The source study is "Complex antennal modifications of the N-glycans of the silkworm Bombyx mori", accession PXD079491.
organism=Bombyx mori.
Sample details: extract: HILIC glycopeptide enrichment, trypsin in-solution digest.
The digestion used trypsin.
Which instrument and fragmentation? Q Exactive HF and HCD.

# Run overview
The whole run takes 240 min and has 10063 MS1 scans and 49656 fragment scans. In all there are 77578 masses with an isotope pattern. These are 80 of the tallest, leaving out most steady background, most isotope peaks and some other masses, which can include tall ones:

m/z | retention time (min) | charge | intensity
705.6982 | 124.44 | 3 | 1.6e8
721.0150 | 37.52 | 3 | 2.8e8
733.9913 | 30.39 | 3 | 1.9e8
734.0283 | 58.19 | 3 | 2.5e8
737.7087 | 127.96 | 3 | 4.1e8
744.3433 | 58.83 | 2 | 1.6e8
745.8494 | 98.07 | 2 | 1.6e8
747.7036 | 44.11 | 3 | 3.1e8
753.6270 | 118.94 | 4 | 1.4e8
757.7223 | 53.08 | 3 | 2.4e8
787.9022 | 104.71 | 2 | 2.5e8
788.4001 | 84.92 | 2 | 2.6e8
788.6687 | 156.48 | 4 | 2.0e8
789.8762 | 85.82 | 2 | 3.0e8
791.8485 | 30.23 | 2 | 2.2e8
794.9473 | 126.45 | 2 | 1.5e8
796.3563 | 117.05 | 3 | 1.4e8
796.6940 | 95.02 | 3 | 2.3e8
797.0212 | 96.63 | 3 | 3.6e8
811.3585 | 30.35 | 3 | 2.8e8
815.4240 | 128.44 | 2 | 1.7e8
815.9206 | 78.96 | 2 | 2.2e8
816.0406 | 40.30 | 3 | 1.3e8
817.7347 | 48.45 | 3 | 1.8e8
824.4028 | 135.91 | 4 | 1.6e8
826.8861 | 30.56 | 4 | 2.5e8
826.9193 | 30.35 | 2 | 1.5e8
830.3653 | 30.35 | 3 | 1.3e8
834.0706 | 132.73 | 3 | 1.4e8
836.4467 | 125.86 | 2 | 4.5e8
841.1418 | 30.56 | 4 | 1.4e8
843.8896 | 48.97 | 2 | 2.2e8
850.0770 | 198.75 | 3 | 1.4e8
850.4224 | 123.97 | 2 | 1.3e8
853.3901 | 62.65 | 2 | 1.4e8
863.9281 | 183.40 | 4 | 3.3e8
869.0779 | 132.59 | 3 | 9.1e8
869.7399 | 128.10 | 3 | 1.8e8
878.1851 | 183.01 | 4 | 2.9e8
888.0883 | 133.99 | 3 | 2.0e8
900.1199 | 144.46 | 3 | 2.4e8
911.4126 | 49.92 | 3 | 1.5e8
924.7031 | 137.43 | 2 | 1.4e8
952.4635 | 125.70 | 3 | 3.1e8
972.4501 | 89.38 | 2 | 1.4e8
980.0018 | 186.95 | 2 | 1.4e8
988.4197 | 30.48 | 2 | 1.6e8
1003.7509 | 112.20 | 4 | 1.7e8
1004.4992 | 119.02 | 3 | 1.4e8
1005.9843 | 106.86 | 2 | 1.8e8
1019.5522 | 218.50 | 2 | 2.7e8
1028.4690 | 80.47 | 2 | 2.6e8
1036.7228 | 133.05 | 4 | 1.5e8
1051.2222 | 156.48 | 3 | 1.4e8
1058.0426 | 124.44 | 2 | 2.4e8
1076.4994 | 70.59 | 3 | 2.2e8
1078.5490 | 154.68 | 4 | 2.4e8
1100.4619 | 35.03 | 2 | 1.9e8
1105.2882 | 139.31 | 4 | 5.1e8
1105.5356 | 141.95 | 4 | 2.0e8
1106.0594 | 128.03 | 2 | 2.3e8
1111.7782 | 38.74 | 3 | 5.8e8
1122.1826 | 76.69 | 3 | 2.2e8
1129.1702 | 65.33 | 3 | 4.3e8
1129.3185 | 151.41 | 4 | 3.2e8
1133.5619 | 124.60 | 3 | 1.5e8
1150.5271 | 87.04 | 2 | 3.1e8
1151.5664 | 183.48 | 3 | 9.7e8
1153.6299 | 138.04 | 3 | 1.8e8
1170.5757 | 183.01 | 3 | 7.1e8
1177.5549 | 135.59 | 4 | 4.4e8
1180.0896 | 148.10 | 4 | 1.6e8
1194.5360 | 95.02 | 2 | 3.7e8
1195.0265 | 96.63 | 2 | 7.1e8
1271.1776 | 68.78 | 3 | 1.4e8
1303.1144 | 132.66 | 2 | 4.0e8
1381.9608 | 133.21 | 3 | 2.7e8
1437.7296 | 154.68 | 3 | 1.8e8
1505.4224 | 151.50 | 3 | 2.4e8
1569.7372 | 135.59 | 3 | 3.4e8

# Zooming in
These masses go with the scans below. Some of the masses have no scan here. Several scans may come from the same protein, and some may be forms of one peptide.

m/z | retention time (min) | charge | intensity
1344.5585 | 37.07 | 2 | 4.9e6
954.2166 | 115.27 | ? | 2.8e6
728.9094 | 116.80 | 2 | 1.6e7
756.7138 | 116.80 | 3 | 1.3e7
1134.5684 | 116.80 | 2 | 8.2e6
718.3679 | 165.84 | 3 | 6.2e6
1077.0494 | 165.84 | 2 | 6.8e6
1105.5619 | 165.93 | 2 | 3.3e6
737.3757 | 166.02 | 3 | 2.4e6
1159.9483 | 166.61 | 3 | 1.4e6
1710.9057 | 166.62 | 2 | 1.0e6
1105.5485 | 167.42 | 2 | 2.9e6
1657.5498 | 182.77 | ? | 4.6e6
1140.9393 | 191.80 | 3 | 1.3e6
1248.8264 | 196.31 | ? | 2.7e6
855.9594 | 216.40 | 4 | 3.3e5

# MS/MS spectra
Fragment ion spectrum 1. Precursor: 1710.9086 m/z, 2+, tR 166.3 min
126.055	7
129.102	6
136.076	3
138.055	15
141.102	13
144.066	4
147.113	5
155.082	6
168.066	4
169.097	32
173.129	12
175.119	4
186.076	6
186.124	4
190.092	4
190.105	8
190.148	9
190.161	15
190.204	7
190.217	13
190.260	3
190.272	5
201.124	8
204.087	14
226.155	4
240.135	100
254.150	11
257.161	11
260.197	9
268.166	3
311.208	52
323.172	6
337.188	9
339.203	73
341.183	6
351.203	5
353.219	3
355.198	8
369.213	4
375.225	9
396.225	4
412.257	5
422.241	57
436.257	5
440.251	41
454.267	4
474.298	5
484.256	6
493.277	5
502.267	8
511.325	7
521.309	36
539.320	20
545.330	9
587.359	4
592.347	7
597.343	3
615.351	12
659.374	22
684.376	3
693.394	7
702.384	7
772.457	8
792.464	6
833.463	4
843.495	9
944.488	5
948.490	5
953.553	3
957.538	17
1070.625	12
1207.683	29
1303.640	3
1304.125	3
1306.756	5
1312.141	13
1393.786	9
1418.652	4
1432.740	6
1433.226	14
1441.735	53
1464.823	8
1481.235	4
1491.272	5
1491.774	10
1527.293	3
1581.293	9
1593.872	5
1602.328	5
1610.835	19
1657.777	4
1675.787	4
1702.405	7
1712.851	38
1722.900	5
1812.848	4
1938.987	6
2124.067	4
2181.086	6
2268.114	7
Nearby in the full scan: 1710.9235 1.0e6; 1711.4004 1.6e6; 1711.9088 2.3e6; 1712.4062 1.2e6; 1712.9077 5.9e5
Sequence: TVPAAVPGVTFLSGGQSEEEASVHLNAINAVDLK
Probability correct: 99%
Source protein: Fructose-bisphosphate aldolase (778467, A0A8R2DMD5)
Identified fragments:
| m/z | ion |
|---|---|
| 147.11 | y1 |
| 260.20 | y2 |
| 375.23 | y3 |
| 474.30 | y4 |
| 545.33 | y5 |
| 659.37 | y6 |
| 772.46 | y7 |
| 843.50 | y8 |
| 957.54 | y9 |
| 1070.63 | y10 |
| 1207.68 | y11 |
| 1306.76 | y12 |
| 1393.79 | y13 |
| 1464.82 | y14 |
| 1593.87 | y15 |
| 1722.90 | y16 |
| 1938.99 | y18 |
| 2124.07 | y20 |
| 2181.09 | y21 |
| 2268.11 | y22 |
| 1441.74 | y28^2 |
| 1491.27 | y29^2 |
| 1610.84 | y32^2 |
| 201.12 | b2 |
| 369.21 | b4 |
| 440.25 | b5 |
| 539.32 | b6 |
| 693.39 | b8 |
| 792.46 | b9 |
| 1581.29 | b32^2 |
| 129.10 | y1-H2O |
| 1432.74 | y28-H2O^2 |
| 1433.23 | y28-NH3^2 |
| 1602.33 | y32-NH3^2 |
| 351.20 | b4-H2O |
| 422.24 | b5-H2O |
| 521.31 | b6-H2O |
| 173.13 | a2 |
| 412.26 | a5 |
| 511.33 | a6 |
| 141.10 | int(PA-CO) |
| 155.08 | int(PG) |
| 169.10 | int(PA) |
| 240.14 | int(PAA) |
| 254.15 | int(VPG) |
| 268.17 | int(VPA) |
| 339.20 | int(VPAA) |
| 353.22 | int(VPGV) |
| 355.20 | int(PGVT) |
| 436.26 | int(PAAVP) |
| 493.28 | int(PAAVPG) |
| 502.27 | int(PGVTF) |
| 615.35 | int(PGVTFL) |
| 1491.77 | y29^2 M+1 |

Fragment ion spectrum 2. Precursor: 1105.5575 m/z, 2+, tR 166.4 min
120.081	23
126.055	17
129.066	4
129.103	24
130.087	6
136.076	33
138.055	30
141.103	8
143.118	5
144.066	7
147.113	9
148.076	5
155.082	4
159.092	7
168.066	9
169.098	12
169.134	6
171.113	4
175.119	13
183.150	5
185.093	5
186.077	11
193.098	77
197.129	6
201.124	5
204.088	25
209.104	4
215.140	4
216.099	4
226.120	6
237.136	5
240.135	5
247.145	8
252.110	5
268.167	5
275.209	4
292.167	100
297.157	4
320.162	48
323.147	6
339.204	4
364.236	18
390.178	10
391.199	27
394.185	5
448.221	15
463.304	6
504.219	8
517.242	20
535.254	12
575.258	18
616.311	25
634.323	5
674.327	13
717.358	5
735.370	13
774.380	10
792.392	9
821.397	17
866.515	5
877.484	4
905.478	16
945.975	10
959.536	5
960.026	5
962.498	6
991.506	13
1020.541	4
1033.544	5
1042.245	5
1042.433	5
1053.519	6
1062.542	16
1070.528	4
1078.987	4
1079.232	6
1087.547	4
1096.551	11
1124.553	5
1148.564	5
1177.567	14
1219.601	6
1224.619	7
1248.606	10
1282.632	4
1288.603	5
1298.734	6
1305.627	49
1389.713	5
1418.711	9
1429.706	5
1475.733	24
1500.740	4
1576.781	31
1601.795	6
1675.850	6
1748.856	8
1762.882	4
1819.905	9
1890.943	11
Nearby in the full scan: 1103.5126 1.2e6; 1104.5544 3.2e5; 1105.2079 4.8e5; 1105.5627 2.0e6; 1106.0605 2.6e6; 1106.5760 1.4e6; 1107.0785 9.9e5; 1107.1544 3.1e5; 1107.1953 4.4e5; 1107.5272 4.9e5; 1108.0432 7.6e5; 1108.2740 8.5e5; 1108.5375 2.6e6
Sequence: [Carbamidomethyl]-YVAGSVTGLGADAGLFVANHAY
Probability correct: 70%
Competing matches: other (30%)
Source protein: Fructose-bisphosphate aldolase (778467, A0A8R2DMD5), if the peptide is right
Identified fragments:
| m/z | ion |
|---|---|
| 390.18 | y3 |
| 504.22 | y4 |
| 575.26 | y5 |
| 674.33 | y6 |
| 821.40 | y7 |
| 991.51 | y9 |
| 1062.54 | y10 |
| 1177.57 | y11 |
| 1248.61 | y12 |
| 1305.63 | y13 |
| 1418.71 | y14 |
| 1475.73 | y15 |
| 1576.78 | y16 |
| 1675.85 | y17 |
| 1762.88 | y18 |
| 1819.91 | y19 |
| 1890.94 | y20 |
| 945.98 | y20^2 |
| 320.16 | b2 |
| 391.20 | b3 |
| 448.22 | b4 |
| 535.25 | b5 |
| 634.32 | b6 |
| 735.37 | b7 |
| 792.39 | b8 |
| 905.48 | b9 |
| 962.50 | b10 |
| 1033.54 | b11 |
| 1148.56 | b12 |
| 1219.60 | b13 |
| 1389.71 | b15 |
| 1288.60 | y13-NH3 |
| 517.24 | b5-H2O |
| 616.31 | b6-H2O |
| 717.36 | b7-H2O |
| 774.38 | b8-H2O |
| 193.10 | a1 |
| 292.17 | a2 |
| 877.48 | a9 |
| 1096.55 | parent-H2O^2 |
| 129.07 | int(AG) |
| 143.12 | int(VA-CO) |
| 171.11 | int(VA) |
| 201.12 | int(VT) |
| 209.10 | int(HA) |
| 216.10 | int(AGS) |
| 247.15 | int(FV) |
| 252.11 | int(NH) |
| 323.15 | int(ANH) |
| 394.19 | int(ANHA) |
| 120.08 | Imm-F |
| 136.08 | Imm-Y |

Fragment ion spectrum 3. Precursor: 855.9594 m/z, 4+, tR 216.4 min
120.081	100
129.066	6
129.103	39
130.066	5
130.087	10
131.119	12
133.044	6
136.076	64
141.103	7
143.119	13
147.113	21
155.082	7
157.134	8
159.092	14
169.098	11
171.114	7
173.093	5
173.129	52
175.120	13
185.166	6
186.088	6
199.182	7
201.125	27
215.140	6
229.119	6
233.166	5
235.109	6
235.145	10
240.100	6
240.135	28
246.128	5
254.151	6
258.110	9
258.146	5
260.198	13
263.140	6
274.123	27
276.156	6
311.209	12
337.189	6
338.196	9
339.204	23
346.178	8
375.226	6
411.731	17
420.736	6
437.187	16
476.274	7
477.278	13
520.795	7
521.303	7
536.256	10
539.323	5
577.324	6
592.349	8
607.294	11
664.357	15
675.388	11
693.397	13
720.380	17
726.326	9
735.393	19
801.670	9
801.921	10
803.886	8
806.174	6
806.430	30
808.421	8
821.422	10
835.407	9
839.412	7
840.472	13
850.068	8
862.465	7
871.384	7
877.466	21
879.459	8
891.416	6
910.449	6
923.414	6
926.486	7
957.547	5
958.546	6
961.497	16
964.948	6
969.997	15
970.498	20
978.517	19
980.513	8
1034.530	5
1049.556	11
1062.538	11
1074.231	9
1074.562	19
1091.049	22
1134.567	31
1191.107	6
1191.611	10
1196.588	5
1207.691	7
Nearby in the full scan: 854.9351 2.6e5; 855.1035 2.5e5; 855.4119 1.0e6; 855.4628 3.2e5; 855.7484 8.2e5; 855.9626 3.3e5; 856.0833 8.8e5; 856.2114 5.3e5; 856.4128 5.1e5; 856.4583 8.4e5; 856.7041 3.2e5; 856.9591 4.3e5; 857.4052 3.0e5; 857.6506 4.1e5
Same neutral mass as scan 1, at another charge, but 50 min later. Shared peaks include that scan's b2, b6, b8, y1, y2, y3, y9 and y11.
Sequence: TVPAAVPGVTFLSGGQSEEEASVHLNAINAVDLK
Probability correct: 90%
Source protein: Fructose-bisphosphate aldolase (778467, A0A8R2DMD5)
Identified fragments:
| m/z | ion |
|---|---|
| 147.11 | y1 |
| 260.20 | y2 |
| 375.23 | y3 |
| 957.55 | y9 |
| 1207.69 | y11 |
| 926.49 | y17^2 |
| 970.00 | y18^2 |
| 1062.54 | y20^2 |
| 1091.05 | y21^2 |
| 1134.57 | y22^2 |
| 1191.11 | y23^2 |
| 961.50 | y28^3 |
| 1074.23 | y32^3 |
| 201.13 | b2 |
| 539.32 | b6 |
| 693.40 | b8 |
| 129.10 | y1-H2O |
| 130.09 | y1-NH3 |
| 675.39 | b8-H2O |
| 173.13 | a2 |
| 240.14 | int(PAA) |
| 254.15 | int(VPG) |
| 258.15 | int(GVT) |
| 339.20 | int(VPAA) |
| 120.08 | Imm-F |
| 958.55 | y9 M+1 |
| 970.50 | y18^2 M+1 |
| 1074.56 | y32^3 M+1 |
| 1191.61 | y23^2 M+1 |
Probable co-eluting peptide: LC[Carbamidomethyl]YVALDFEQEM[Oxidation]ATAAASTSLEK/3 at m/z 855.40, with b2 274.12, y2 276.16, b3 437.19, y4 476.27, b4 536.26, y5 577.32, b5 607.29, y6 664.36, b6 720.38, y7 735.39, y8 806.43, b7 835.41, y9 877.47, y10 978.52, y11 1049.56, y12 1196.59

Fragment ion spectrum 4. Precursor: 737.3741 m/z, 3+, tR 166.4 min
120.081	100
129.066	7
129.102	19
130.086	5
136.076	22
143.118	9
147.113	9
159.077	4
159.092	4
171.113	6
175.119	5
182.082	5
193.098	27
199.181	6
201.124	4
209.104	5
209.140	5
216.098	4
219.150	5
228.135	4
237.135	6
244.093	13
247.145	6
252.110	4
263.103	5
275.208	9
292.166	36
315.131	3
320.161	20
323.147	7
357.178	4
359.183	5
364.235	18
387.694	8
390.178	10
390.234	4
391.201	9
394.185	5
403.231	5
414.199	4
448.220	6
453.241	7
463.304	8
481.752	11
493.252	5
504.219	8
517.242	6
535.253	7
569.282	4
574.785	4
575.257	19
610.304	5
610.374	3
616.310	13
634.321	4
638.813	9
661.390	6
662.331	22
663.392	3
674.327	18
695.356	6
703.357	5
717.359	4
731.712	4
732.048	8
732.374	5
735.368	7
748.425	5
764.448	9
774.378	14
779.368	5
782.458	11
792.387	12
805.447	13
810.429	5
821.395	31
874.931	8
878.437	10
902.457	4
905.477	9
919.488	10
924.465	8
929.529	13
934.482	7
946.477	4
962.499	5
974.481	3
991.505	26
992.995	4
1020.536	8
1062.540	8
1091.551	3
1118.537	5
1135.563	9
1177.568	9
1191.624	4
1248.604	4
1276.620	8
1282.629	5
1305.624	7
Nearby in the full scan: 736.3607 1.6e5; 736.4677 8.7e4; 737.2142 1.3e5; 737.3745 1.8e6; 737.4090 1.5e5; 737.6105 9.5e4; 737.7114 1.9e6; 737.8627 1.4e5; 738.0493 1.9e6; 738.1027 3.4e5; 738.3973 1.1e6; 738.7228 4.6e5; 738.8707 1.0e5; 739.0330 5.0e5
Sequence: [Carbamidomethyl]-YVAGSVTGLGADAGLFVANHAY
Probability correct: 55%
Competing matches: other (45%)
Source protein: Fructose-bisphosphate aldolase (778467, A0A8R2DMD5), if the peptide is right
Identified fragments:
| m/z | ion |
|---|---|
| 182.08 | y1 |
| 390.18 | y3 |
| 504.22 | y4 |
| 575.26 | y5 |
| 674.33 | y6 |
| 821.40 | y7 |
| 934.48 | y8 |
| 991.51 | y9 |
| 1062.54 | y10 |
| 1177.57 | y11 |
| 1248.60 | y12 |
| 1305.62 | y13 |
| 320.16 | b2 |
| 391.20 | b3 |
| 448.22 | b4 |
| 535.25 | b5 |
| 634.32 | b6 |
| 735.37 | b7 |
| 792.39 | b8 |
| 905.48 | b9 |
| 962.50 | b10 |
| 1276.62 | b14 |
| 974.48 | y9-NH3 |
| 517.24 | b5-H2O |
| 616.31 | b6-H2O |
| 717.36 | b7-H2O |
| 774.38 | b8-H2O |
| 193.10 | a1 |
| 292.17 | a2 |
| 129.07 | int(AG) |
| 143.12 | int(VA-CO) |
| 159.08 | int(TG) |
| 171.11 | int(VA) |
| 201.12 | int(VT) |
| 209.10 | int(HA) |
| 216.10 | int(AGS) |
| 219.15 | int(FV-CO) |
| 228.14 | int(VAG) |
| 244.09 | int(GAD) |
| 247.15 | int(FV) |
| 252.11 | int(NH) |
| 315.13 | int(GADA) |
| 323.15 | int(ANH) |
| 357.18 | int(LGAD) |
| 394.19 | int(ANHA) |
| 120.08 | Imm-F |
| 136.08 | Imm-Y |

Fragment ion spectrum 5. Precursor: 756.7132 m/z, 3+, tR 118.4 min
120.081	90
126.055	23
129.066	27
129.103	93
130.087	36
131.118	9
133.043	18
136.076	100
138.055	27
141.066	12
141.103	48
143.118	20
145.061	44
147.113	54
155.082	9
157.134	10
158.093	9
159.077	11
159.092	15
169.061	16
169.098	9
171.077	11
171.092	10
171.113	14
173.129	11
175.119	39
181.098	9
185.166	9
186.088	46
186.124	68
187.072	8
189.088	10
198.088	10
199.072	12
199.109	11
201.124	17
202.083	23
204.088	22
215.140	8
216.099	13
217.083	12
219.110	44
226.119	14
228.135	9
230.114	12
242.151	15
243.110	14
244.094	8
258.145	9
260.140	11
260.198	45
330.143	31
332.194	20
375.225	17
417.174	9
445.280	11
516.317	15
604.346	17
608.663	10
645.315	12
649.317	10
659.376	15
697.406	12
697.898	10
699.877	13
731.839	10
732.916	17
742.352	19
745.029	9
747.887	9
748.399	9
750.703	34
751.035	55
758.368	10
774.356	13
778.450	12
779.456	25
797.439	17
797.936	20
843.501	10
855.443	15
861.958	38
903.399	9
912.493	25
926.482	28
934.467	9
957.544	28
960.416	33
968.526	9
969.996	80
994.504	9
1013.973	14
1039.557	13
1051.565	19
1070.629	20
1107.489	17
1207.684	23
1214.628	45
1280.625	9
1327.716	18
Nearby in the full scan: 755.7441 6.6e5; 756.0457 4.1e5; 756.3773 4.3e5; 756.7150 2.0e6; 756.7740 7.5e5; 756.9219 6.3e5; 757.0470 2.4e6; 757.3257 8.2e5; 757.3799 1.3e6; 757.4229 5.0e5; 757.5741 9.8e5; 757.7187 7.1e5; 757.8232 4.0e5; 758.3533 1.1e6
Relative to scan 1, the neutral mass is about 1152.68 Da lighter. Recurring here: scan 1's y1, y2, y3, y6, y8, y9, y10 and y11.
Sequence: SGGQSEEEASVHLNAINAVDLK
Probability correct: 99%
Source protein: Fructose-bisphosphate aldolase (778467, A0A8R2DMD5)
Identified fragments:
| m/z | ion |
|---|---|
| 147.11 | y1 |
| 260.20 | y2 |
| 375.23 | y3 |
| 659.38 | y6 |
| 843.50 | y8 |
| 957.54 | y9 |
| 1070.63 | y10 |
| 1207.68 | y11 |
| 604.35 | y11^2 |
| 732.92 | y14^2 |
| 797.44 | y15^2 |
| 861.96 | y16^2 |
| 926.48 | y17^2 |
| 970.00 | y18^2 |
| 145.06 | b2 |
| 202.08 | b3 |
| 330.14 | b4 |
| 417.17 | b5 |
| 129.10 | y1-H2O |
| 130.09 | y1-NH3 |
| 750.70 | parent-H2O^3 |
| 751.04 | parent-NH3^3 |
| 243.11 | int(GGQ) |
| 258.15 | int(ASV) |
| 797.94 | y15^2 M+1 |

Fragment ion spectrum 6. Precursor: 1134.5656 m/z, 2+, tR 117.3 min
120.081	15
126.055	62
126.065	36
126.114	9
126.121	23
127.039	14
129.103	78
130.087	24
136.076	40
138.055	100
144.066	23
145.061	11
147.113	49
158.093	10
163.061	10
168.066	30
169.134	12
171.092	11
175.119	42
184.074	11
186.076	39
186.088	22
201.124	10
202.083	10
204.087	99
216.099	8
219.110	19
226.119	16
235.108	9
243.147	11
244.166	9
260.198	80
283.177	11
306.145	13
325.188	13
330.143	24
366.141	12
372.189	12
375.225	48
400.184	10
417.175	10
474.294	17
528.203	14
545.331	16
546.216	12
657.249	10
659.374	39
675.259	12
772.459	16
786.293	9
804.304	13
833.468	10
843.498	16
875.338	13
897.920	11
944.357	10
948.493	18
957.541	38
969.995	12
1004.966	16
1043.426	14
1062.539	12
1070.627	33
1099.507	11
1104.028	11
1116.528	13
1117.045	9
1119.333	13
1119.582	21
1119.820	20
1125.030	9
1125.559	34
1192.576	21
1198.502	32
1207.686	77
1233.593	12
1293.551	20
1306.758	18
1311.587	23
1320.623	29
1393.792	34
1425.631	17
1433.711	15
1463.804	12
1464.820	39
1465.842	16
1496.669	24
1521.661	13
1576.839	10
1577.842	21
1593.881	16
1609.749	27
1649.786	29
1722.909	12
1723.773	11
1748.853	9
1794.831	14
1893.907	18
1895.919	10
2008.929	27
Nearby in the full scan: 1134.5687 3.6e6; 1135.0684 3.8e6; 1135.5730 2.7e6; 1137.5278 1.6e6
Same neutral mass as scan 5, at another charge. Shared peaks include scan 5's y2, y3, y6, y8, y9, y10, y11 and y18^2.
Sequence: SGGQSEEEASVHLNAINAVDLK
Probability correct: 99%
Source protein: Fructose-bisphosphate aldolase (778467, A0A8R2DMD5)
Identified fragments:
| m/z | ion |
|---|---|
| 147.11 | y1 |
| 260.20 | y2 |
| 375.23 | y3 |
| 474.29 | y4 |
| 545.33 | y5 |
| 659.37 | y6 |
| 772.46 | y7 |
| 843.50 | y8 |
| 957.54 | y9 |
| 1070.63 | y10 |
| 1207.69 | y11 |
| 1306.76 | y12 |
| 1393.79 | y13 |
| 1464.82 | y14 |
| 1722.91 | y16 |
| 970.00 | y18^2 |
| 1062.54 | y20^2 |
| 145.06 | b2 |
| 202.08 | b3 |
| 330.14 | b4 |
| 417.18 | b5 |
| 546.22 | b6 |
| 675.26 | b7 |
| 804.30 | b8 |
| 875.34 | b9 |
| 1198.50 | b12 |
| 1311.59 | b13 |
| 1425.63 | b14 |
| 1496.67 | b15 |
| 1609.75 | b16 |
| 1794.83 | b18 |
| 897.92 | b18^2 |
| 1893.91 | b19 |
| 2008.93 | b20 |
| 1004.97 | b20^2 |
| 129.10 | y1-H2O |
| 130.09 | y1-NH3 |
| 1576.84 | y15-NH3 |
| 184.07 | b3-H2O |
| 528.20 | b6-H2O |
| 657.25 | b7-H2O |
| 786.29 | b8-H2O |
| 944.36 | b10-H2O |
| 1043.43 | b11-H2O |
| 1125.56 | parent-H2O^2 |
| 158.09 | int(GQ-CO) |
| 186.09 | int(GQ) |
| 216.10 | int(QS) |
| 400.18 | int(NAVD) |

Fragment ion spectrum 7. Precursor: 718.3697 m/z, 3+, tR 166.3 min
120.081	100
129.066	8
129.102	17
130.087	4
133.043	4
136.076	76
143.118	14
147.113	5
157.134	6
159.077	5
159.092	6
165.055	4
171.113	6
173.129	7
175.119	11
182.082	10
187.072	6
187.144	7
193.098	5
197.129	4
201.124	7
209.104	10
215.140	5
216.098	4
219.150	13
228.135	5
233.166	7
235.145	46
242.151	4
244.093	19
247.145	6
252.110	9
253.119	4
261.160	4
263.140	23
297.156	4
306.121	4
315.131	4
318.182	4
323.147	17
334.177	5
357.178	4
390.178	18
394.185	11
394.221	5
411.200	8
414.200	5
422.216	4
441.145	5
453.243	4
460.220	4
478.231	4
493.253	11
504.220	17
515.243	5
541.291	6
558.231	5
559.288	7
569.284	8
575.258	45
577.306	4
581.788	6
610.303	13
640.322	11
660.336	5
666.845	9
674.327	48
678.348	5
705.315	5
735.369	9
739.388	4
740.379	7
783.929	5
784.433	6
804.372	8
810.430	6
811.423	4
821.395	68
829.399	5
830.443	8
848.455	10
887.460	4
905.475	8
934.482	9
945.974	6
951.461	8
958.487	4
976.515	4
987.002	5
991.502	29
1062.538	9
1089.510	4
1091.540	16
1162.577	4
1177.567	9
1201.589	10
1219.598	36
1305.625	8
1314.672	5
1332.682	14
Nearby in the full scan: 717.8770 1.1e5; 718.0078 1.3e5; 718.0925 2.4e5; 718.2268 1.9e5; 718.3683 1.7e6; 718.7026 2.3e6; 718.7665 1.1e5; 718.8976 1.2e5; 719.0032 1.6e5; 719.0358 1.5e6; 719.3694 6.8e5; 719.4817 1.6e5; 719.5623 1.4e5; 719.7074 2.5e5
Sequence: YVAGSVTGLGADAGLFVANHAY
Probability correct: 99%
Source protein: Fructose-bisphosphate aldolase (778467, A0A8R2DMD5)
Identified fragments:
| m/z | ion |
|---|---|
| 182.08 | y1 |
| 253.12 | y2 |
| 390.18 | y3 |
| 504.22 | y4 |
| 575.26 | y5 |
| 674.33 | y6 |
| 821.40 | y7 |
| 411.20 | y7^2 |
| 934.48 | y8 |
| 991.50 | y9 |
| 1062.54 | y10 |
| 1177.57 | y11 |
| 1305.63 | y13 |
| 945.97 | y20^2 |
| 263.14 | b2 |
| 334.18 | b3 |
| 478.23 | b5 |
| 678.35 | b7 |
| 735.37 | b8 |
| 848.46 | b9 |
| 905.48 | b10 |
| 976.52 | b11 |
| 1091.54 | b12 |
| 1162.58 | b13 |
| 1219.60 | b14 |
| 1332.68 | b15 |
| 558.23 | y5-NH3 |
| 804.37 | y7-NH3 |
| 987.00 | y21-NH3^2 |
| 460.22 | b5-H2O |
| 559.29 | b6-H2O |
| 660.34 | b7-H2O |
| 830.44 | b9-H2O |
| 887.46 | b10-H2O |
| 1201.59 | b14-H2O |
| 1314.67 | b15-H2O |
| 235.15 | a2 |
| 129.07 | int(AG) |
| 143.12 | int(VA-CO) |
| 159.08 | int(TG) |
| 171.11 | int(VA) |
| 173.13 | int(VT-CO) |
| 187.07 | int(AD) |
| 201.12 | int(VT) |
| 209.10 | int(HA) |
| 216.10 | int(AGS) |
| 219.15 | int(FV-CO) |
| 228.14 | int(VAG) |
| 233.17 | int(LF-CO) |
| 242.15 | int(LGA) |
| 244.09 | int(GAD) |
| 247.15 | int(FV) |
| 252.11 | int(NH) |
| 261.16 | int(LF) |
| 315.13 | int(GADA) |
| 318.18 | int(GLF) |
| 323.15 | int(ANH) |
| 357.18 | int(LGAD) |
| 394.19 | int(ANHA) |
| 422.22 | int(VANH) |
| 120.08 | Imm-F |
| 136.08 | Imm-Y |

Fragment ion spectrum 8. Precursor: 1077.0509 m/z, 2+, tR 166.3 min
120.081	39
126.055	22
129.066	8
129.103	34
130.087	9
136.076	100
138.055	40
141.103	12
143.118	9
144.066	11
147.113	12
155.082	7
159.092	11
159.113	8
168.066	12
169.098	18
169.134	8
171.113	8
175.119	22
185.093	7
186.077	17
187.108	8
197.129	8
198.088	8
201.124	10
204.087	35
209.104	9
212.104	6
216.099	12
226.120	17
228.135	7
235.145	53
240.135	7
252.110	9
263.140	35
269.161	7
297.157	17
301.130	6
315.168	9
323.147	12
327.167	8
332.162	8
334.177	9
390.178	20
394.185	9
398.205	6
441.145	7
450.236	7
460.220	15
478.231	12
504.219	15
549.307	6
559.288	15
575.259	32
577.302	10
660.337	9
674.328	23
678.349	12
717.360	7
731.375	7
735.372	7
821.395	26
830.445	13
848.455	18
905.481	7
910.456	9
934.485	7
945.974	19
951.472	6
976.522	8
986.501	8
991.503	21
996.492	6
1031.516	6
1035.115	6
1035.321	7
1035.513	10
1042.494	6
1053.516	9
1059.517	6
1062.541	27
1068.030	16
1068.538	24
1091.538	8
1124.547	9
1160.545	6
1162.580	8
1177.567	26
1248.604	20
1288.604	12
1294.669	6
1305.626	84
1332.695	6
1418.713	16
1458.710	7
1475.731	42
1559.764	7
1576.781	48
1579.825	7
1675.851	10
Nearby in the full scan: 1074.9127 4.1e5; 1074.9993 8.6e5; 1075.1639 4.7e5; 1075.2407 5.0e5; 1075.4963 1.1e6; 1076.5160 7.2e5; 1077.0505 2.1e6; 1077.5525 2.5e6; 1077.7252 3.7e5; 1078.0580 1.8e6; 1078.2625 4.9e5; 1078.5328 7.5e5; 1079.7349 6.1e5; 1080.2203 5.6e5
Same neutral mass as scan 7, in a different charge state and at about the same time. Recurring here: that scan's y6, y7, y8, y9, y10, y11, y13 and y20^2.
Sequence: YVAGSVTGLGADAGLFVANHAY
Probability correct: 99%
Source protein: Fructose-bisphosphate aldolase (778467, A0A8R2DMD5)
Identified fragments:
| m/z | ion |
|---|---|
| 390.18 | y3 |
| 504.22 | y4 |
| 575.26 | y5 |
| 674.33 | y6 |
| 821.40 | y7 |
| 934.49 | y8 |
| 991.50 | y9 |
| 1062.54 | y10 |
| 1177.57 | y11 |
| 1248.60 | y12 |
| 1305.63 | y13 |
| 1418.71 | y14 |
| 1475.73 | y15 |
| 1576.78 | y16 |
| 1675.85 | y17 |
| 910.46 | y19^2 |
| 945.97 | y20^2 |
| 263.14 | b2 |
| 334.18 | b3 |
| 478.23 | b5 |
| 577.30 | b6 |
| 678.35 | b7 |
| 735.37 | b8 |
| 848.46 | b9 |
| 905.48 | b10 |
| 976.52 | b11 |
| 1091.54 | b12 |
| 1162.58 | b13 |
| 1332.70 | b15 |
| 986.50 | b21^2 |
| 1160.55 | y11-NH3 |
| 1288.60 | y13-NH3 |
| 1458.71 | y15-NH3 |
| 1559.76 | y16-NH3 |
| 460.22 | b5-H2O |
| 559.29 | b6-H2O |
| 660.34 | b7-H2O |
| 717.36 | b8-H2O |
| 830.45 | b9-H2O |
| 235.15 | a2 |
| 450.24 | a5 |
| 549.31 | a6 |
| 1068.03 | parent-H2O^2 |
| 129.07 | int(AG) |
| 143.12 | int(VA-CO) |
| 159.11 | int(SV-CO) |
| 169.10 | int(SV-H2O) |
| 171.11 | int(VA) |
| 187.11 | int(SV) |
| 198.09 | int(AGS-H2O) |
| 201.12 | int(VT) |
| 209.10 | int(HA) |
| 216.10 | int(AGS) |
| 228.14 | int(VAG) |
| 252.11 | int(NH) |
| 315.17 | int(VAGS) |
| 323.15 | int(ANH) |
| 394.19 | int(ANHA) |
| 120.08 | Imm-F |
| 136.08 | Imm-Y |
| 1068.54 | parent-H2O^2 M+1 |

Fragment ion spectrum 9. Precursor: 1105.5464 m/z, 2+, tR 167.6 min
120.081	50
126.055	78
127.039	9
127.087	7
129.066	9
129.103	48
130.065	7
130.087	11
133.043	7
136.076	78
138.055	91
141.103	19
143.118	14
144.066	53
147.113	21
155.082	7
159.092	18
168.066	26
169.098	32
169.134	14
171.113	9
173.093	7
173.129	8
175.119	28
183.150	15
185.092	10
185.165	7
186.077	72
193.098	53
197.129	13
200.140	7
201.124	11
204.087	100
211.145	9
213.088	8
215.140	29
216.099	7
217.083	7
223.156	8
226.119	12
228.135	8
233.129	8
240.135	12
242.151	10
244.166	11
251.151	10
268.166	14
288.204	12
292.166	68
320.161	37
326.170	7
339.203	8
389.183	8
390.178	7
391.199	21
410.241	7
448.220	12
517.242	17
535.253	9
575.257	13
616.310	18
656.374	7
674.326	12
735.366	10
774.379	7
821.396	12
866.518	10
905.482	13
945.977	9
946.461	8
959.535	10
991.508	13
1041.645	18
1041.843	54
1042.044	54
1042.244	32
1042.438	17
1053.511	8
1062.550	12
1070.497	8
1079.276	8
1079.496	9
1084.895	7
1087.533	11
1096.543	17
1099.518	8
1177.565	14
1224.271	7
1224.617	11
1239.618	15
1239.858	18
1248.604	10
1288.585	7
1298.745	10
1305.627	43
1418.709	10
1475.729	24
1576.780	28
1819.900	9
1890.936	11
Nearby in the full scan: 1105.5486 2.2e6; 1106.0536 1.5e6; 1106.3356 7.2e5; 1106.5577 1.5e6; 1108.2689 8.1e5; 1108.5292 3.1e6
Compared with scan 7, the neutral mass is about 56.99 Da heavier. Shared peaks include scan 7's y3, y5, y6, y7, y9, y11, y13 and y20^2.
Sequence: [Carbamidomethyl]-YVAGSVTGLGADAGLFVANHAY
Probability correct: 70%
Competing matches: other (30%)
Source protein: Fructose-bisphosphate aldolase (778467, A0A8R2DMD5), if the peptide is right
Identified fragments:
| m/z | ion |
|---|---|
| 390.18 | y3 |
| 575.26 | y5 |
| 674.33 | y6 |
| 821.40 | y7 |
| 991.51 | y9 |
| 1177.57 | y11 |
| 1248.60 | y12 |
| 1305.63 | y13 |
| 1418.71 | y14 |
| 1475.73 | y15 |
| 1576.78 | y16 |
| 1819.90 | y19 |
| 1890.94 | y20 |
| 945.98 | y20^2 |
| 320.16 | b2 |
| 391.20 | b3 |
| 448.22 | b4 |
| 535.25 | b5 |
| 735.37 | b7 |
| 905.48 | b9 |
| 517.24 | b5-H2O |
| 616.31 | b6-H2O |
| 774.38 | b8-H2O |
| 193.10 | a1 |
| 292.17 | a2 |
| 1096.54 | parent-H2O^2 |
| 216.10 | int(AGS) |
| 228.14 | int(VAG) |
| 242.15 | int(LGA) |
| 120.08 | Imm-F |
| 136.08 | Imm-Y |

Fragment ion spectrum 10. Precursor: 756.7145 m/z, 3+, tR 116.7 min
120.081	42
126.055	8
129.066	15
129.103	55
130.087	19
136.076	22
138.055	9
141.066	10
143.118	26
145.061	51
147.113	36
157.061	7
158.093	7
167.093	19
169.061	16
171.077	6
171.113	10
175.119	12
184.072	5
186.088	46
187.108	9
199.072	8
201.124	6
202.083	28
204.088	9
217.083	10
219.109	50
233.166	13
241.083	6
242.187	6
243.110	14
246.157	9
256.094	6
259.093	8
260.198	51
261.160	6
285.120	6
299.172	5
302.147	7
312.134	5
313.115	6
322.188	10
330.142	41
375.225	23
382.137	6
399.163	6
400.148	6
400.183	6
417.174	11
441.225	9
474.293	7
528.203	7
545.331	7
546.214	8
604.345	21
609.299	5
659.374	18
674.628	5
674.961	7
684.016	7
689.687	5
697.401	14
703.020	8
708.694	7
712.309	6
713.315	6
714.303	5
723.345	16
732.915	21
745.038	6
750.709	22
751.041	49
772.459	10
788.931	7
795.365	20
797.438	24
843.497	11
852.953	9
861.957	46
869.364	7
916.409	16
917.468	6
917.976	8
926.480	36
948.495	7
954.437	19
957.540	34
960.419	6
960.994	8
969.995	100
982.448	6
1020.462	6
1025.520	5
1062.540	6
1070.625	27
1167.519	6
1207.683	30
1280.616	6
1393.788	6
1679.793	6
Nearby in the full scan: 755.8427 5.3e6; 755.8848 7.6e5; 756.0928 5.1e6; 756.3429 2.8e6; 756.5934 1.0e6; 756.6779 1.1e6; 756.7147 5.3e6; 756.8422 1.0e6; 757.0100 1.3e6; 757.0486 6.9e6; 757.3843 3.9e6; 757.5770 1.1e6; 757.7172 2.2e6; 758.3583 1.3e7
The same precursor as scan 5, but 2 min earlier. Recurring here: that scan's y10, y11, y11^2, y14^2, y15^2, y16^2, y17^2 and y18^2.
Sequence: SGGQSEEEASVHLNAINAVDLK
Probability correct: 99%
Source protein: Fructose-bisphosphate aldolase (778467, A0A8R2DMD5)
Identified fragments:
| m/z | ion |
|---|---|
| 147.11 | y1 |
| 260.20 | y2 |
| 375.23 | y3 |
| 474.29 | y4 |
| 545.33 | y5 |
| 659.37 | y6 |
| 772.46 | y7 |
| 843.50 | y8 |
| 957.54 | y9 |
| 1070.63 | y10 |
| 1207.68 | y11 |
| 604.35 | y11^2 |
| 1393.79 | y13 |
| 697.40 | y13^2 |
| 732.92 | y14^2 |
| 797.44 | y15^2 |
| 861.96 | y16^2 |
| 926.48 | y17^2 |
| 970.00 | y18^2 |
| 689.69 | y19^3 |
| 1062.54 | y20^2 |
| 708.69 | y20^3 |
| 145.06 | b2 |
| 202.08 | b3 |
| 330.14 | b4 |
| 417.17 | b5 |
| 546.21 | b6 |
| 713.32 | b14^2 |
| 129.10 | y1-H2O |
| 130.09 | y1-NH3 |
| 242.19 | y2-H2O |
| 852.95 | y16-H2O^2 |
| 917.47 | y17-H2O^2 |
| 960.99 | y18-H2O^2 |
| 1025.52 | y19-NH3^2 |
| 184.07 | b3-H2O |
| 312.13 | b4-H2O |
| 313.12 | b4-NH3 |
| 399.16 | b5-H2O |
| 400.15 | b5-NH3 |
| 528.20 | b6-H2O |
| 302.15 | a4 |
| 750.71 | parent-H2O^3 |
| 751.04 | parent-NH3^3 |
| 143.12 | int(AV-CO) |
| 158.09 | int(GQ-CO) |
| 171.11 | int(AV) |
| 186.09 | int(GQ) |
| 187.11 | int(SV) |
| 199.07 | int(SE-H2O) |
| 217.08 | int(SE) |
| 241.08 | int(EE-H2O) |
| 243.11 | int(GGQ) |
| 259.09 | int(EE) |
| 299.17 | int(LNA) |
| 400.18 | int(NAVD) |
| 917.98 | y17-H2O^2 M+1 |

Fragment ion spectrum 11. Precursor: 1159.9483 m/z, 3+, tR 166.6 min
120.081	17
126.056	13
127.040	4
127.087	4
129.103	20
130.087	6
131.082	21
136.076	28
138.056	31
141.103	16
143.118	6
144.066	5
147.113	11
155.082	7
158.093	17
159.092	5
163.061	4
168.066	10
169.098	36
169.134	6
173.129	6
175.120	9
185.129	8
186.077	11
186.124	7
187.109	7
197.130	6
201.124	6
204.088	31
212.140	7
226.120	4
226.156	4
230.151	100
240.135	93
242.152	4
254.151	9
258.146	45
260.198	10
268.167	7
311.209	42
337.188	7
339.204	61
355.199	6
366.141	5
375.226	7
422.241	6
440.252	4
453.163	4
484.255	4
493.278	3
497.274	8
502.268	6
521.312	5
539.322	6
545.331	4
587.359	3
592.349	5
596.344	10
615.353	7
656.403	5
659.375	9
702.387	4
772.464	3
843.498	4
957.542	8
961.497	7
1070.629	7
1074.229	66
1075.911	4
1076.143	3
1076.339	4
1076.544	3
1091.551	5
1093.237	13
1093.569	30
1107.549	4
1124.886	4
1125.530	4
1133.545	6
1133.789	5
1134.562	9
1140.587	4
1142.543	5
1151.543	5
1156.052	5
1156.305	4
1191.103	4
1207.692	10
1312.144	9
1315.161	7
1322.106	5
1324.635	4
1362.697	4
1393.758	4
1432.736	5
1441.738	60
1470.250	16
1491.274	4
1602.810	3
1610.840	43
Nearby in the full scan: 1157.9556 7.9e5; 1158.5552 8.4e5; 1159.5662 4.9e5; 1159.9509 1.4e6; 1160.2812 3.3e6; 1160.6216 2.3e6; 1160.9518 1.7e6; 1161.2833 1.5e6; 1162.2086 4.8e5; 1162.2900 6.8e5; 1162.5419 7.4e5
Compared with scan 3, the neutral mass is about 57.01 Da heavier. Shared peaks include scan 3's y1, y2, y3, y9, y11, y22^2, y23^2 and y32^3. Moved by the same mass: that scan's b2 to 258.15, b6 to 596.34.
Sequence: [Carbamidomethyl]-TVPAAVPGVTFLSGGQSEEEASVHLNAINAVDLK
Probability correct: 70%
Competing matches: other (30%)
Source protein: Fructose-bisphosphate aldolase (778467, A0A8R2DMD5), if the peptide is right
Identified fragments:
| m/z | ion |
|---|---|
| 147.11 | y1 |
| 260.20 | y2 |
| 375.23 | y3 |
| 545.33 | y5 |
| 659.38 | y6 |
| 772.46 | y7 |
| 843.50 | y8 |
| 957.54 | y9 |
| 1070.63 | y10 |
| 1207.69 | y11 |
| 1134.56 | y22^2 |
| 1191.10 | y23^2 |
| 1315.16 | y25^2 |
| 1441.74 | y28^2 |
| 1491.27 | y29^2 |
| 1610.84 | y32^2 |
| 1074.23 | y32^3 |
| 258.15 | b2 |
| 355.20 | b3 |
| 497.27 | b5 |
| 596.34 | b6 |
| 129.10 | y1-H2O |
| 130.09 | y1-NH3 |
| 1432.74 | y28-H2O^2 |
| 240.14 | b2-H2O |
| 337.19 | b3-H2O |
| 131.08 | a1 |
| 230.15 | a2 |
| 127.09 | int(PG-CO) |
| 141.10 | int(PA-CO) |
| 155.08 | int(PG) |
| 169.10 | int(PA) |
| 169.13 | int(VP-CO) |
| 173.13 | int(VT-CO) |
| 185.13 | int(AI) |
| 187.11 | int(SV) |
| 197.13 | int(VP) |
| 201.12 | int(VT) |
| 242.15 | int(AAV) |
| 254.15 | int(VPG) |
| 268.17 | int(VPA) |
| 339.20 | int(VPAA) |
| 493.28 | int(PAAVPG) |
| 502.27 | int(PGVTF) |
| 615.35 | int(PGVTFL) |
| 120.08 | Imm-F |

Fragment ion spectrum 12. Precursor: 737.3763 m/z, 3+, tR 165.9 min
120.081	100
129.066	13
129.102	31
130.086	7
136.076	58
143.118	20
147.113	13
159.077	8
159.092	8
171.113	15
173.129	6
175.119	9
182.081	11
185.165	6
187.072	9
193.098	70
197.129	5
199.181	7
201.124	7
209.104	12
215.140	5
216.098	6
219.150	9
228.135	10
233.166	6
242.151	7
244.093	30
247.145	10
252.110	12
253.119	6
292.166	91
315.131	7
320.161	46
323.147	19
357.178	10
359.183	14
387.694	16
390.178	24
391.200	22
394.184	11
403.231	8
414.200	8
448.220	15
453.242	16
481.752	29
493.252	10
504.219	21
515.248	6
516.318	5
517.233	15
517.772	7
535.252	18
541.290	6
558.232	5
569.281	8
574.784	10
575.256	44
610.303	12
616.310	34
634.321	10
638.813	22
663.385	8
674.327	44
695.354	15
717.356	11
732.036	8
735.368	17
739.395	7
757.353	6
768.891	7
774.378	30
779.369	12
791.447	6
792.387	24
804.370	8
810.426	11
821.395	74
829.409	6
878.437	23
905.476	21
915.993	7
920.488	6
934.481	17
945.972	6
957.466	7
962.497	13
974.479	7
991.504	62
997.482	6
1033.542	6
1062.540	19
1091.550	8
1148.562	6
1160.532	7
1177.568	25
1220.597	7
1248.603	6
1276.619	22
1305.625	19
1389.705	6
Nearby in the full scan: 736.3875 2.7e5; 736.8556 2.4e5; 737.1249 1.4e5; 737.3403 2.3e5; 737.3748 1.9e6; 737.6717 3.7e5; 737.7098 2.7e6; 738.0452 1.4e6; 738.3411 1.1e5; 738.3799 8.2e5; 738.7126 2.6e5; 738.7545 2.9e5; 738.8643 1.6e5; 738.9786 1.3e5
Sequence: no reliable match

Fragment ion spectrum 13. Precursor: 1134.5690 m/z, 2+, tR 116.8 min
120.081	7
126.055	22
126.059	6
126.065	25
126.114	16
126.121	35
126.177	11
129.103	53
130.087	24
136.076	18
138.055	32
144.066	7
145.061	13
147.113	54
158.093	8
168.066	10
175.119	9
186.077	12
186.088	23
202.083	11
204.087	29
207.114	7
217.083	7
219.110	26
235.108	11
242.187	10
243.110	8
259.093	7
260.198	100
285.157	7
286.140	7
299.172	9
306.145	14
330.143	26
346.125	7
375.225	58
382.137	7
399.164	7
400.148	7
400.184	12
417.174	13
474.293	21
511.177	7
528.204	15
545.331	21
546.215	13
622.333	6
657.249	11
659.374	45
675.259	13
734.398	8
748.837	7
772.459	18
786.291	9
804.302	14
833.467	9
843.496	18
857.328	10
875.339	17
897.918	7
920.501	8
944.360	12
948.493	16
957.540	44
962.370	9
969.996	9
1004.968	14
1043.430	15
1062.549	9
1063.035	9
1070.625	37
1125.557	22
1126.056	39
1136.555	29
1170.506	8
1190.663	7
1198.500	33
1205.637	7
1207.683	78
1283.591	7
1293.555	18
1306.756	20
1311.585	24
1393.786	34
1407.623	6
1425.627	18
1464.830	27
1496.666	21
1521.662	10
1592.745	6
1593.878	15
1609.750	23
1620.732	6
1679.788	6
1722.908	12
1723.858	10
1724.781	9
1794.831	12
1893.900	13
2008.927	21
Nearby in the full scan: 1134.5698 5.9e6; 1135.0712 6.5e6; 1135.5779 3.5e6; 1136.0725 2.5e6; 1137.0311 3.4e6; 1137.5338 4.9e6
The same neutral mass as scan 10, at another charge and at about the same time. Shared peaks include scan 10's y6, y7, y8, y9, y10, y11, y13 and y18^2.
Sequence: SGGQSEEEASVHLNAINAVDLK
Probability correct: 99%
Source protein: Fructose-bisphosphate aldolase (778467, A0A8R2DMD5)
Identified fragments:
| m/z | ion |
|---|---|
| 147.11 | y1 |
| 260.20 | y2 |
| 375.23 | y3 |
| 474.29 | y4 |
| 545.33 | y5 |
| 659.37 | y6 |
| 772.46 | y7 |
| 843.50 | y8 |
| 957.54 | y9 |
| 1070.63 | y10 |
| 1207.68 | y11 |
| 1306.76 | y12 |
| 1393.79 | y13 |
| 1464.83 | y14 |
| 1593.88 | y15 |
| 1722.91 | y16 |
| 970.00 | y18^2 |
| 145.06 | b2 |
| 202.08 | b3 |
| 330.14 | b4 |
| 417.17 | b5 |
| 546.22 | b6 |
| 675.26 | b7 |
| 804.30 | b8 |
| 875.34 | b9 |
| 962.37 | b10 |
| 1198.50 | b12 |
| 1311.59 | b13 |
| 1425.63 | b14 |
| 1496.67 | b15 |
| 748.84 | b15^2 |
| 1609.75 | b16 |
| 1794.83 | b18 |
| 897.92 | b18^2 |
| 1893.90 | b19 |
| 2008.93 | b20 |
| 1004.97 | b20^2 |
| 129.10 | y1-H2O |
| 130.09 | y1-NH3 |
| 242.19 | y2-H2O |
| 1190.66 | y11-NH3 |
| 399.16 | b5-H2O |
| 400.15 | b5-NH3 |
| 528.20 | b6-H2O |
| 657.25 | b7-H2O |
| 786.29 | b8-H2O |
| 857.33 | b9-H2O |
| 944.36 | b10-H2O |
| 1043.43 | b11-H2O |
| 1407.62 | b14-H2O |
| 1170.51 | a12 |
| 1283.59 | a13 |
| 1125.56 | parent-H2O^2 |
| 1126.06 | parent-NH3^2 |
| 158.09 | int(GQ-CO) |
| 186.09 | int(GQ) |
| 217.08 | int(SE) |
| 243.11 | int(GGQ) |
| 259.09 | int(EE) |
| 285.16 | int(NAV) |
| 286.14 | int(AVD) |
| 299.17 | int(LNA) |
| 346.13 | int(SEE) |
| 400.18 | int(NAVD) |

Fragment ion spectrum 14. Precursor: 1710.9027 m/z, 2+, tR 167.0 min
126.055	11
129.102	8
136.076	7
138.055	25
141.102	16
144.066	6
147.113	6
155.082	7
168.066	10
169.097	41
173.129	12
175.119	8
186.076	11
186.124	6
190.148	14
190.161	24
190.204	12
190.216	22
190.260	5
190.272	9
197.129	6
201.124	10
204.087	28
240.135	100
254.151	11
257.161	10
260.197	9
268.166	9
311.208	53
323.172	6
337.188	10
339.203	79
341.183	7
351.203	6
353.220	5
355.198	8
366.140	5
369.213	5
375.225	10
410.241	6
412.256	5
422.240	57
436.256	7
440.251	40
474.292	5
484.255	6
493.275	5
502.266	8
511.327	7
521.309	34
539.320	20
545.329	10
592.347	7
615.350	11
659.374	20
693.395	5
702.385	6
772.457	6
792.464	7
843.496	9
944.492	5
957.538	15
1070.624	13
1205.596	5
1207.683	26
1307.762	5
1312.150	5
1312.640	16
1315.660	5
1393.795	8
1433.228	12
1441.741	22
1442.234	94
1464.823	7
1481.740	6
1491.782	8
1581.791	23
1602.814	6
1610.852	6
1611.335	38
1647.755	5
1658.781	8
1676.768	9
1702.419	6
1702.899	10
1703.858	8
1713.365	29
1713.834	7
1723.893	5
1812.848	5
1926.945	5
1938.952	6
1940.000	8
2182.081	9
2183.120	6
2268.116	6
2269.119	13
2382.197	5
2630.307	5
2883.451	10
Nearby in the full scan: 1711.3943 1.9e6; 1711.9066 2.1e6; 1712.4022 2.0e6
Same precursor as scan 1. Recurring here: that scan's y8, y9, y10, y11, y13, y14, y22 and y28^2.
Sequence: TVPAAVPGVTFLSGGQSEEEASVHLNAINAVDLK
Probability correct: 99%
Source protein: Fructose-bisphosphate aldolase (778467, A0A8R2DMD5)
Identified fragments:
| m/z | ion |
|---|---|
| 147.11 | y1 |
| 260.20 | y2 |
| 375.23 | y3 |
| 474.29 | y4 |
| 545.33 | y5 |
| 659.37 | y6 |
| 772.46 | y7 |
| 843.50 | y8 |
| 957.54 | y9 |
| 1070.62 | y10 |
| 1207.68 | y11 |
| 1393.80 | y13 |
| 1464.82 | y14 |
| 2268.12 | y22 |
| 1441.74 | y28^2 |
| 201.12 | b2 |
| 369.21 | b4 |
| 440.25 | b5 |
| 539.32 | b6 |
| 693.40 | b8 |
| 792.46 | b9 |
| 129.10 | y1-H2O |
| 1433.23 | y28-NH3^2 |
| 351.20 | b4-H2O |
| 422.24 | b5-H2O |
| 521.31 | b6-H2O |
| 173.13 | a2 |
| 412.26 | a5 |
| 511.33 | a6 |
| 240.14 | int(PAA) |
| 254.15 | int(VPG) |
| 268.17 | int(VPA) |
| 339.20 | int(VPAA) |
| 353.22 | int(VPGV) |
| 355.20 | int(PGVT) |
| 436.26 | int(PAAVP) |
| 493.28 | int(PAAVPG) |
| 502.27 | int(PGVTF) |
| 615.35 | int(PGVTFL) |
| 2269.12 | y22 M+1 |

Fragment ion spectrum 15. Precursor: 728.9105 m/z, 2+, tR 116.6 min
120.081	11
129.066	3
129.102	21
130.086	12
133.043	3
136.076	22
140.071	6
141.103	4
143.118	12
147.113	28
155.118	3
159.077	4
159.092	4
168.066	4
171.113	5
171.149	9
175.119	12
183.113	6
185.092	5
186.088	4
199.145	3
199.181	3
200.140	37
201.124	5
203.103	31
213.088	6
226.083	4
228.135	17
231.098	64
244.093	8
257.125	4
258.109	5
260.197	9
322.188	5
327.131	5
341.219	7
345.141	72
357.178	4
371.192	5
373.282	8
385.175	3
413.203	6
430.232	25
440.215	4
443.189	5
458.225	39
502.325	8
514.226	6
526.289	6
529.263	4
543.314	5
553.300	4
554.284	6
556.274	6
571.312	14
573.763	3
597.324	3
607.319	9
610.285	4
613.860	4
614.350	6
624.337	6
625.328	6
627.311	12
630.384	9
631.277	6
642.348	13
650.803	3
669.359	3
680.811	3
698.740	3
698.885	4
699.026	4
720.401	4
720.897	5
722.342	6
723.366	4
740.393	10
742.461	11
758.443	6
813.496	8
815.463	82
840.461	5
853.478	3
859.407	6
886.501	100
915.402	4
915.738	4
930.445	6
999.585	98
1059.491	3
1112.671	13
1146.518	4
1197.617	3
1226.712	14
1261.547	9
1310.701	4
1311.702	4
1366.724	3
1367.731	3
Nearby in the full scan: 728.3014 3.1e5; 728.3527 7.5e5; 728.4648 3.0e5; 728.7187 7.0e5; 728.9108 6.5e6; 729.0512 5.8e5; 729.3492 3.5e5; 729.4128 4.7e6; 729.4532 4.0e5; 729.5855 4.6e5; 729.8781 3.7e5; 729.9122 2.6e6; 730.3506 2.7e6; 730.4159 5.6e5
Sequence: TENILAGQQELIK
Probability correct: 99%
Source protein: Fructose-bisphosphate aldolase (778467, A0A8R2DMD5)
Identified fragments:
| m/z | ion |
|---|---|
| 147.11 | y1 |
| 260.20 | y2 |
| 373.28 | y3 |
| 502.33 | y4 |
| 630.38 | y5 |
| 758.44 | y6 |
| 815.46 | y7 |
| 886.50 | y8 |
| 999.59 | y9 |
| 1112.67 | y10 |
| 1226.71 | y11 |
| 613.86 | y11^2 |
| 231.10 | b2 |
| 345.14 | b3 |
| 458.23 | b4 |
| 571.31 | b5 |
| 642.35 | b6 |
| 1197.62 | b11 |
| 1310.70 | b12 |
| 129.10 | y1-H2O |
| 130.09 | y1-NH3 |
| 213.09 | b2-H2O |
| 327.13 | b3-H2O |
| 440.22 | b4-H2O |
| 553.30 | b5-H2O |
| 554.28 | b5-NH3 |
| 624.34 | b6-H2O |
| 203.10 | a2 |
| 430.23 | a4 |
| 543.31 | a5 |
| 614.35 | a6 |
| 129.07 | int(AG) |
| 186.09 | int(GQ) |
| 200.14 | int(NI-CO) |
| 226.08 | int(EN-H2O) |
| 228.14 | int(NI) |
| 244.09 | int(EN) |
| 257.13 | int(QQ) |
| 258.11 | int(QE) |
| 341.22 | int(NIL) |
| 357.18 | int(ENI) |
| 371.19 | int(QEL) |
| 443.19 | int(GQQE) |
| 1311.70 | b12 M+1 |

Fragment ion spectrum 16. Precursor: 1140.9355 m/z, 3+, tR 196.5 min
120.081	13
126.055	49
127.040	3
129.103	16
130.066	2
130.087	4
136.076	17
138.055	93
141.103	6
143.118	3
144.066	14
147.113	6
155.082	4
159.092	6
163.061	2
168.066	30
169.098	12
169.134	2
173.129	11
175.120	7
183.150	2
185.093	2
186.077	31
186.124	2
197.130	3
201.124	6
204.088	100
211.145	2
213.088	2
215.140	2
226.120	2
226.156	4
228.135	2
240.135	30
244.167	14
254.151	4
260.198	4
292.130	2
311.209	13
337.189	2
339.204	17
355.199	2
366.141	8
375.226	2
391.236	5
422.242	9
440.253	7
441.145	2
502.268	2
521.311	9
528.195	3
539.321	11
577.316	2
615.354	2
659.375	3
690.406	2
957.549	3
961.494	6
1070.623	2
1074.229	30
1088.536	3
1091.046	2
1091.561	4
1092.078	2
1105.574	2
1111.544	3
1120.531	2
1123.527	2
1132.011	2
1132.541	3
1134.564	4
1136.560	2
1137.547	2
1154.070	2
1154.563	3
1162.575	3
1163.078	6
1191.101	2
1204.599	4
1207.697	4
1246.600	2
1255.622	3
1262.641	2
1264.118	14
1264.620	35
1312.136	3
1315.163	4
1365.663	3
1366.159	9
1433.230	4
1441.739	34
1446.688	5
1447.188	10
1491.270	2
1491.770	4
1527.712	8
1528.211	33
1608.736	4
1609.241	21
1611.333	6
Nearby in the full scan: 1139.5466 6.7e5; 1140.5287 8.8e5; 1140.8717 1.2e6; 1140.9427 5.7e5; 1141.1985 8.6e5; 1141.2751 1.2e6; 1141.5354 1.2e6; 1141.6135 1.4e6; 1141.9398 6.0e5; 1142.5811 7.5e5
The same neutral mass as scan 14, at another charge, but 30 min later. Shared peaks include that scan's b6, y1, y2, y3, y6, y9, y10 and y28^2.
Sequence: TVPAAVPGVTFLSGGQSEEEASVHLNAINAVDLK
Probability correct: 90%
Source protein: Fructose-bisphosphate aldolase (778467, A0A8R2DMD5)
Identified fragments:
| m/z | ion |
|---|---|
| 147.11 | y1 |
| 260.20 | y2 |
| 375.23 | y3 |
| 659.38 | y6 |
| 957.55 | y9 |
| 1070.62 | y10 |
| 1091.05 | y21^2 |
| 1134.56 | y22^2 |
| 1191.10 | y23^2 |
| 1315.16 | y25^2 |
| 1441.74 | y28^2 |
| 1491.27 | y29^2 |
| 1074.23 | y32^3 |
| 201.12 | b2 |
| 440.25 | b5 |
| 539.32 | b6 |
| 129.10 | y1-H2O |
| 130.09 | y1-NH3 |
| 1433.23 | y28-NH3^2 |
| 422.24 | b5-H2O |
| 521.31 | b6-H2O |
| 173.13 | a2 |
| 240.14 | int(PAA) |
| 254.15 | int(VPG) |
| 339.20 | int(VPAA) |
| 355.20 | int(PGVT) |
| 502.27 | int(PGVTF) |
| 615.35 | int(PGVTFL) |
| 120.08 | Imm-F |
| 1491.77 | y29^2 M+1 |

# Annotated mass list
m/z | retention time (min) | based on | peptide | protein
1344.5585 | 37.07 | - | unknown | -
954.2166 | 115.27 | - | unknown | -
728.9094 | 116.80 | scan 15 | TENILAGQQELIK | Fructose-bisphosphate aldolase (A0A8R2DMD5)
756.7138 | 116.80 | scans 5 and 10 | SGGQSEEEASVHLNAINAVDLK | Fructose-bisphosphate aldolase (A0A8R2DMD5)
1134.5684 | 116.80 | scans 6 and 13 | SGGQSEEEASVHLNAINAVDLK | Fructose-bisphosphate aldolase (A0A8R2DMD5)
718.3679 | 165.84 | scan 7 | YVAGSVTGLGADAGLFVANHAY | Fructose-bisphosphate aldolase (A0A8R2DMD5)
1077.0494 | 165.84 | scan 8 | YVAGSVTGLGADAGLFVANHAY | Fructose-bisphosphate aldolase (A0A8R2DMD5)
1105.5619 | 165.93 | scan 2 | [Carbamidomethyl]-YVAGSVTGLGADAGLFVANHAY (uncertain) | Fructose-bisphosphate aldolase (A0A8R2DMD5), if the peptide is right
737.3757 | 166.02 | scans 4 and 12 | [Carbamidomethyl]-YVAGSVTGLGADAGLFVANHAY (uncertain) | Fructose-bisphosphate aldolase (A0A8R2DMD5), if the peptide is right
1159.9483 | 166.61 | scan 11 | [Carbamidomethyl]-TVPAAVPGVTFLSGGQSEEEASVHLNAINAVDLK (uncertain) | Fructose-bisphosphate aldolase (A0A8R2DMD5), if the peptide is right
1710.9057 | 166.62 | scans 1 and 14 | TVPAAVPGVTFLSGGQSEEEASVHLNAINAVDLK | Fructose-bisphosphate aldolase (A0A8R2DMD5)
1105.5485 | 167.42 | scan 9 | [Carbamidomethyl]-YVAGSVTGLGADAGLFVANHAY (uncertain) | Fructose-bisphosphate aldolase (A0A8R2DMD5), if the peptide is right
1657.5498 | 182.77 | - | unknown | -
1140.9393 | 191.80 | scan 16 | TVPAAVPGVTFLSGGQSEEEASVHLNAINAVDLK | Fructose-bisphosphate aldolase (A0A8R2DMD5)
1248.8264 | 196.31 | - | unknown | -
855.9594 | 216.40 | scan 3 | TVPAAVPGVTFLSGGQSEEEASVHLNAINAVDLK | Fructose-bisphosphate aldolase (A0A8R2DMD5)

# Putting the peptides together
- Scans 1, 3, 5, 6, 7, 8, 10, 13, 14, 15 and 16: 4 peptides of Fructose-bisphosphate aldolase (778467, A0A8R2DMD5). These scans cover residues 288-321, 346-358 and 396-417 of its 417 residues. Scans 2, 4, 9 and 11 may belong here too.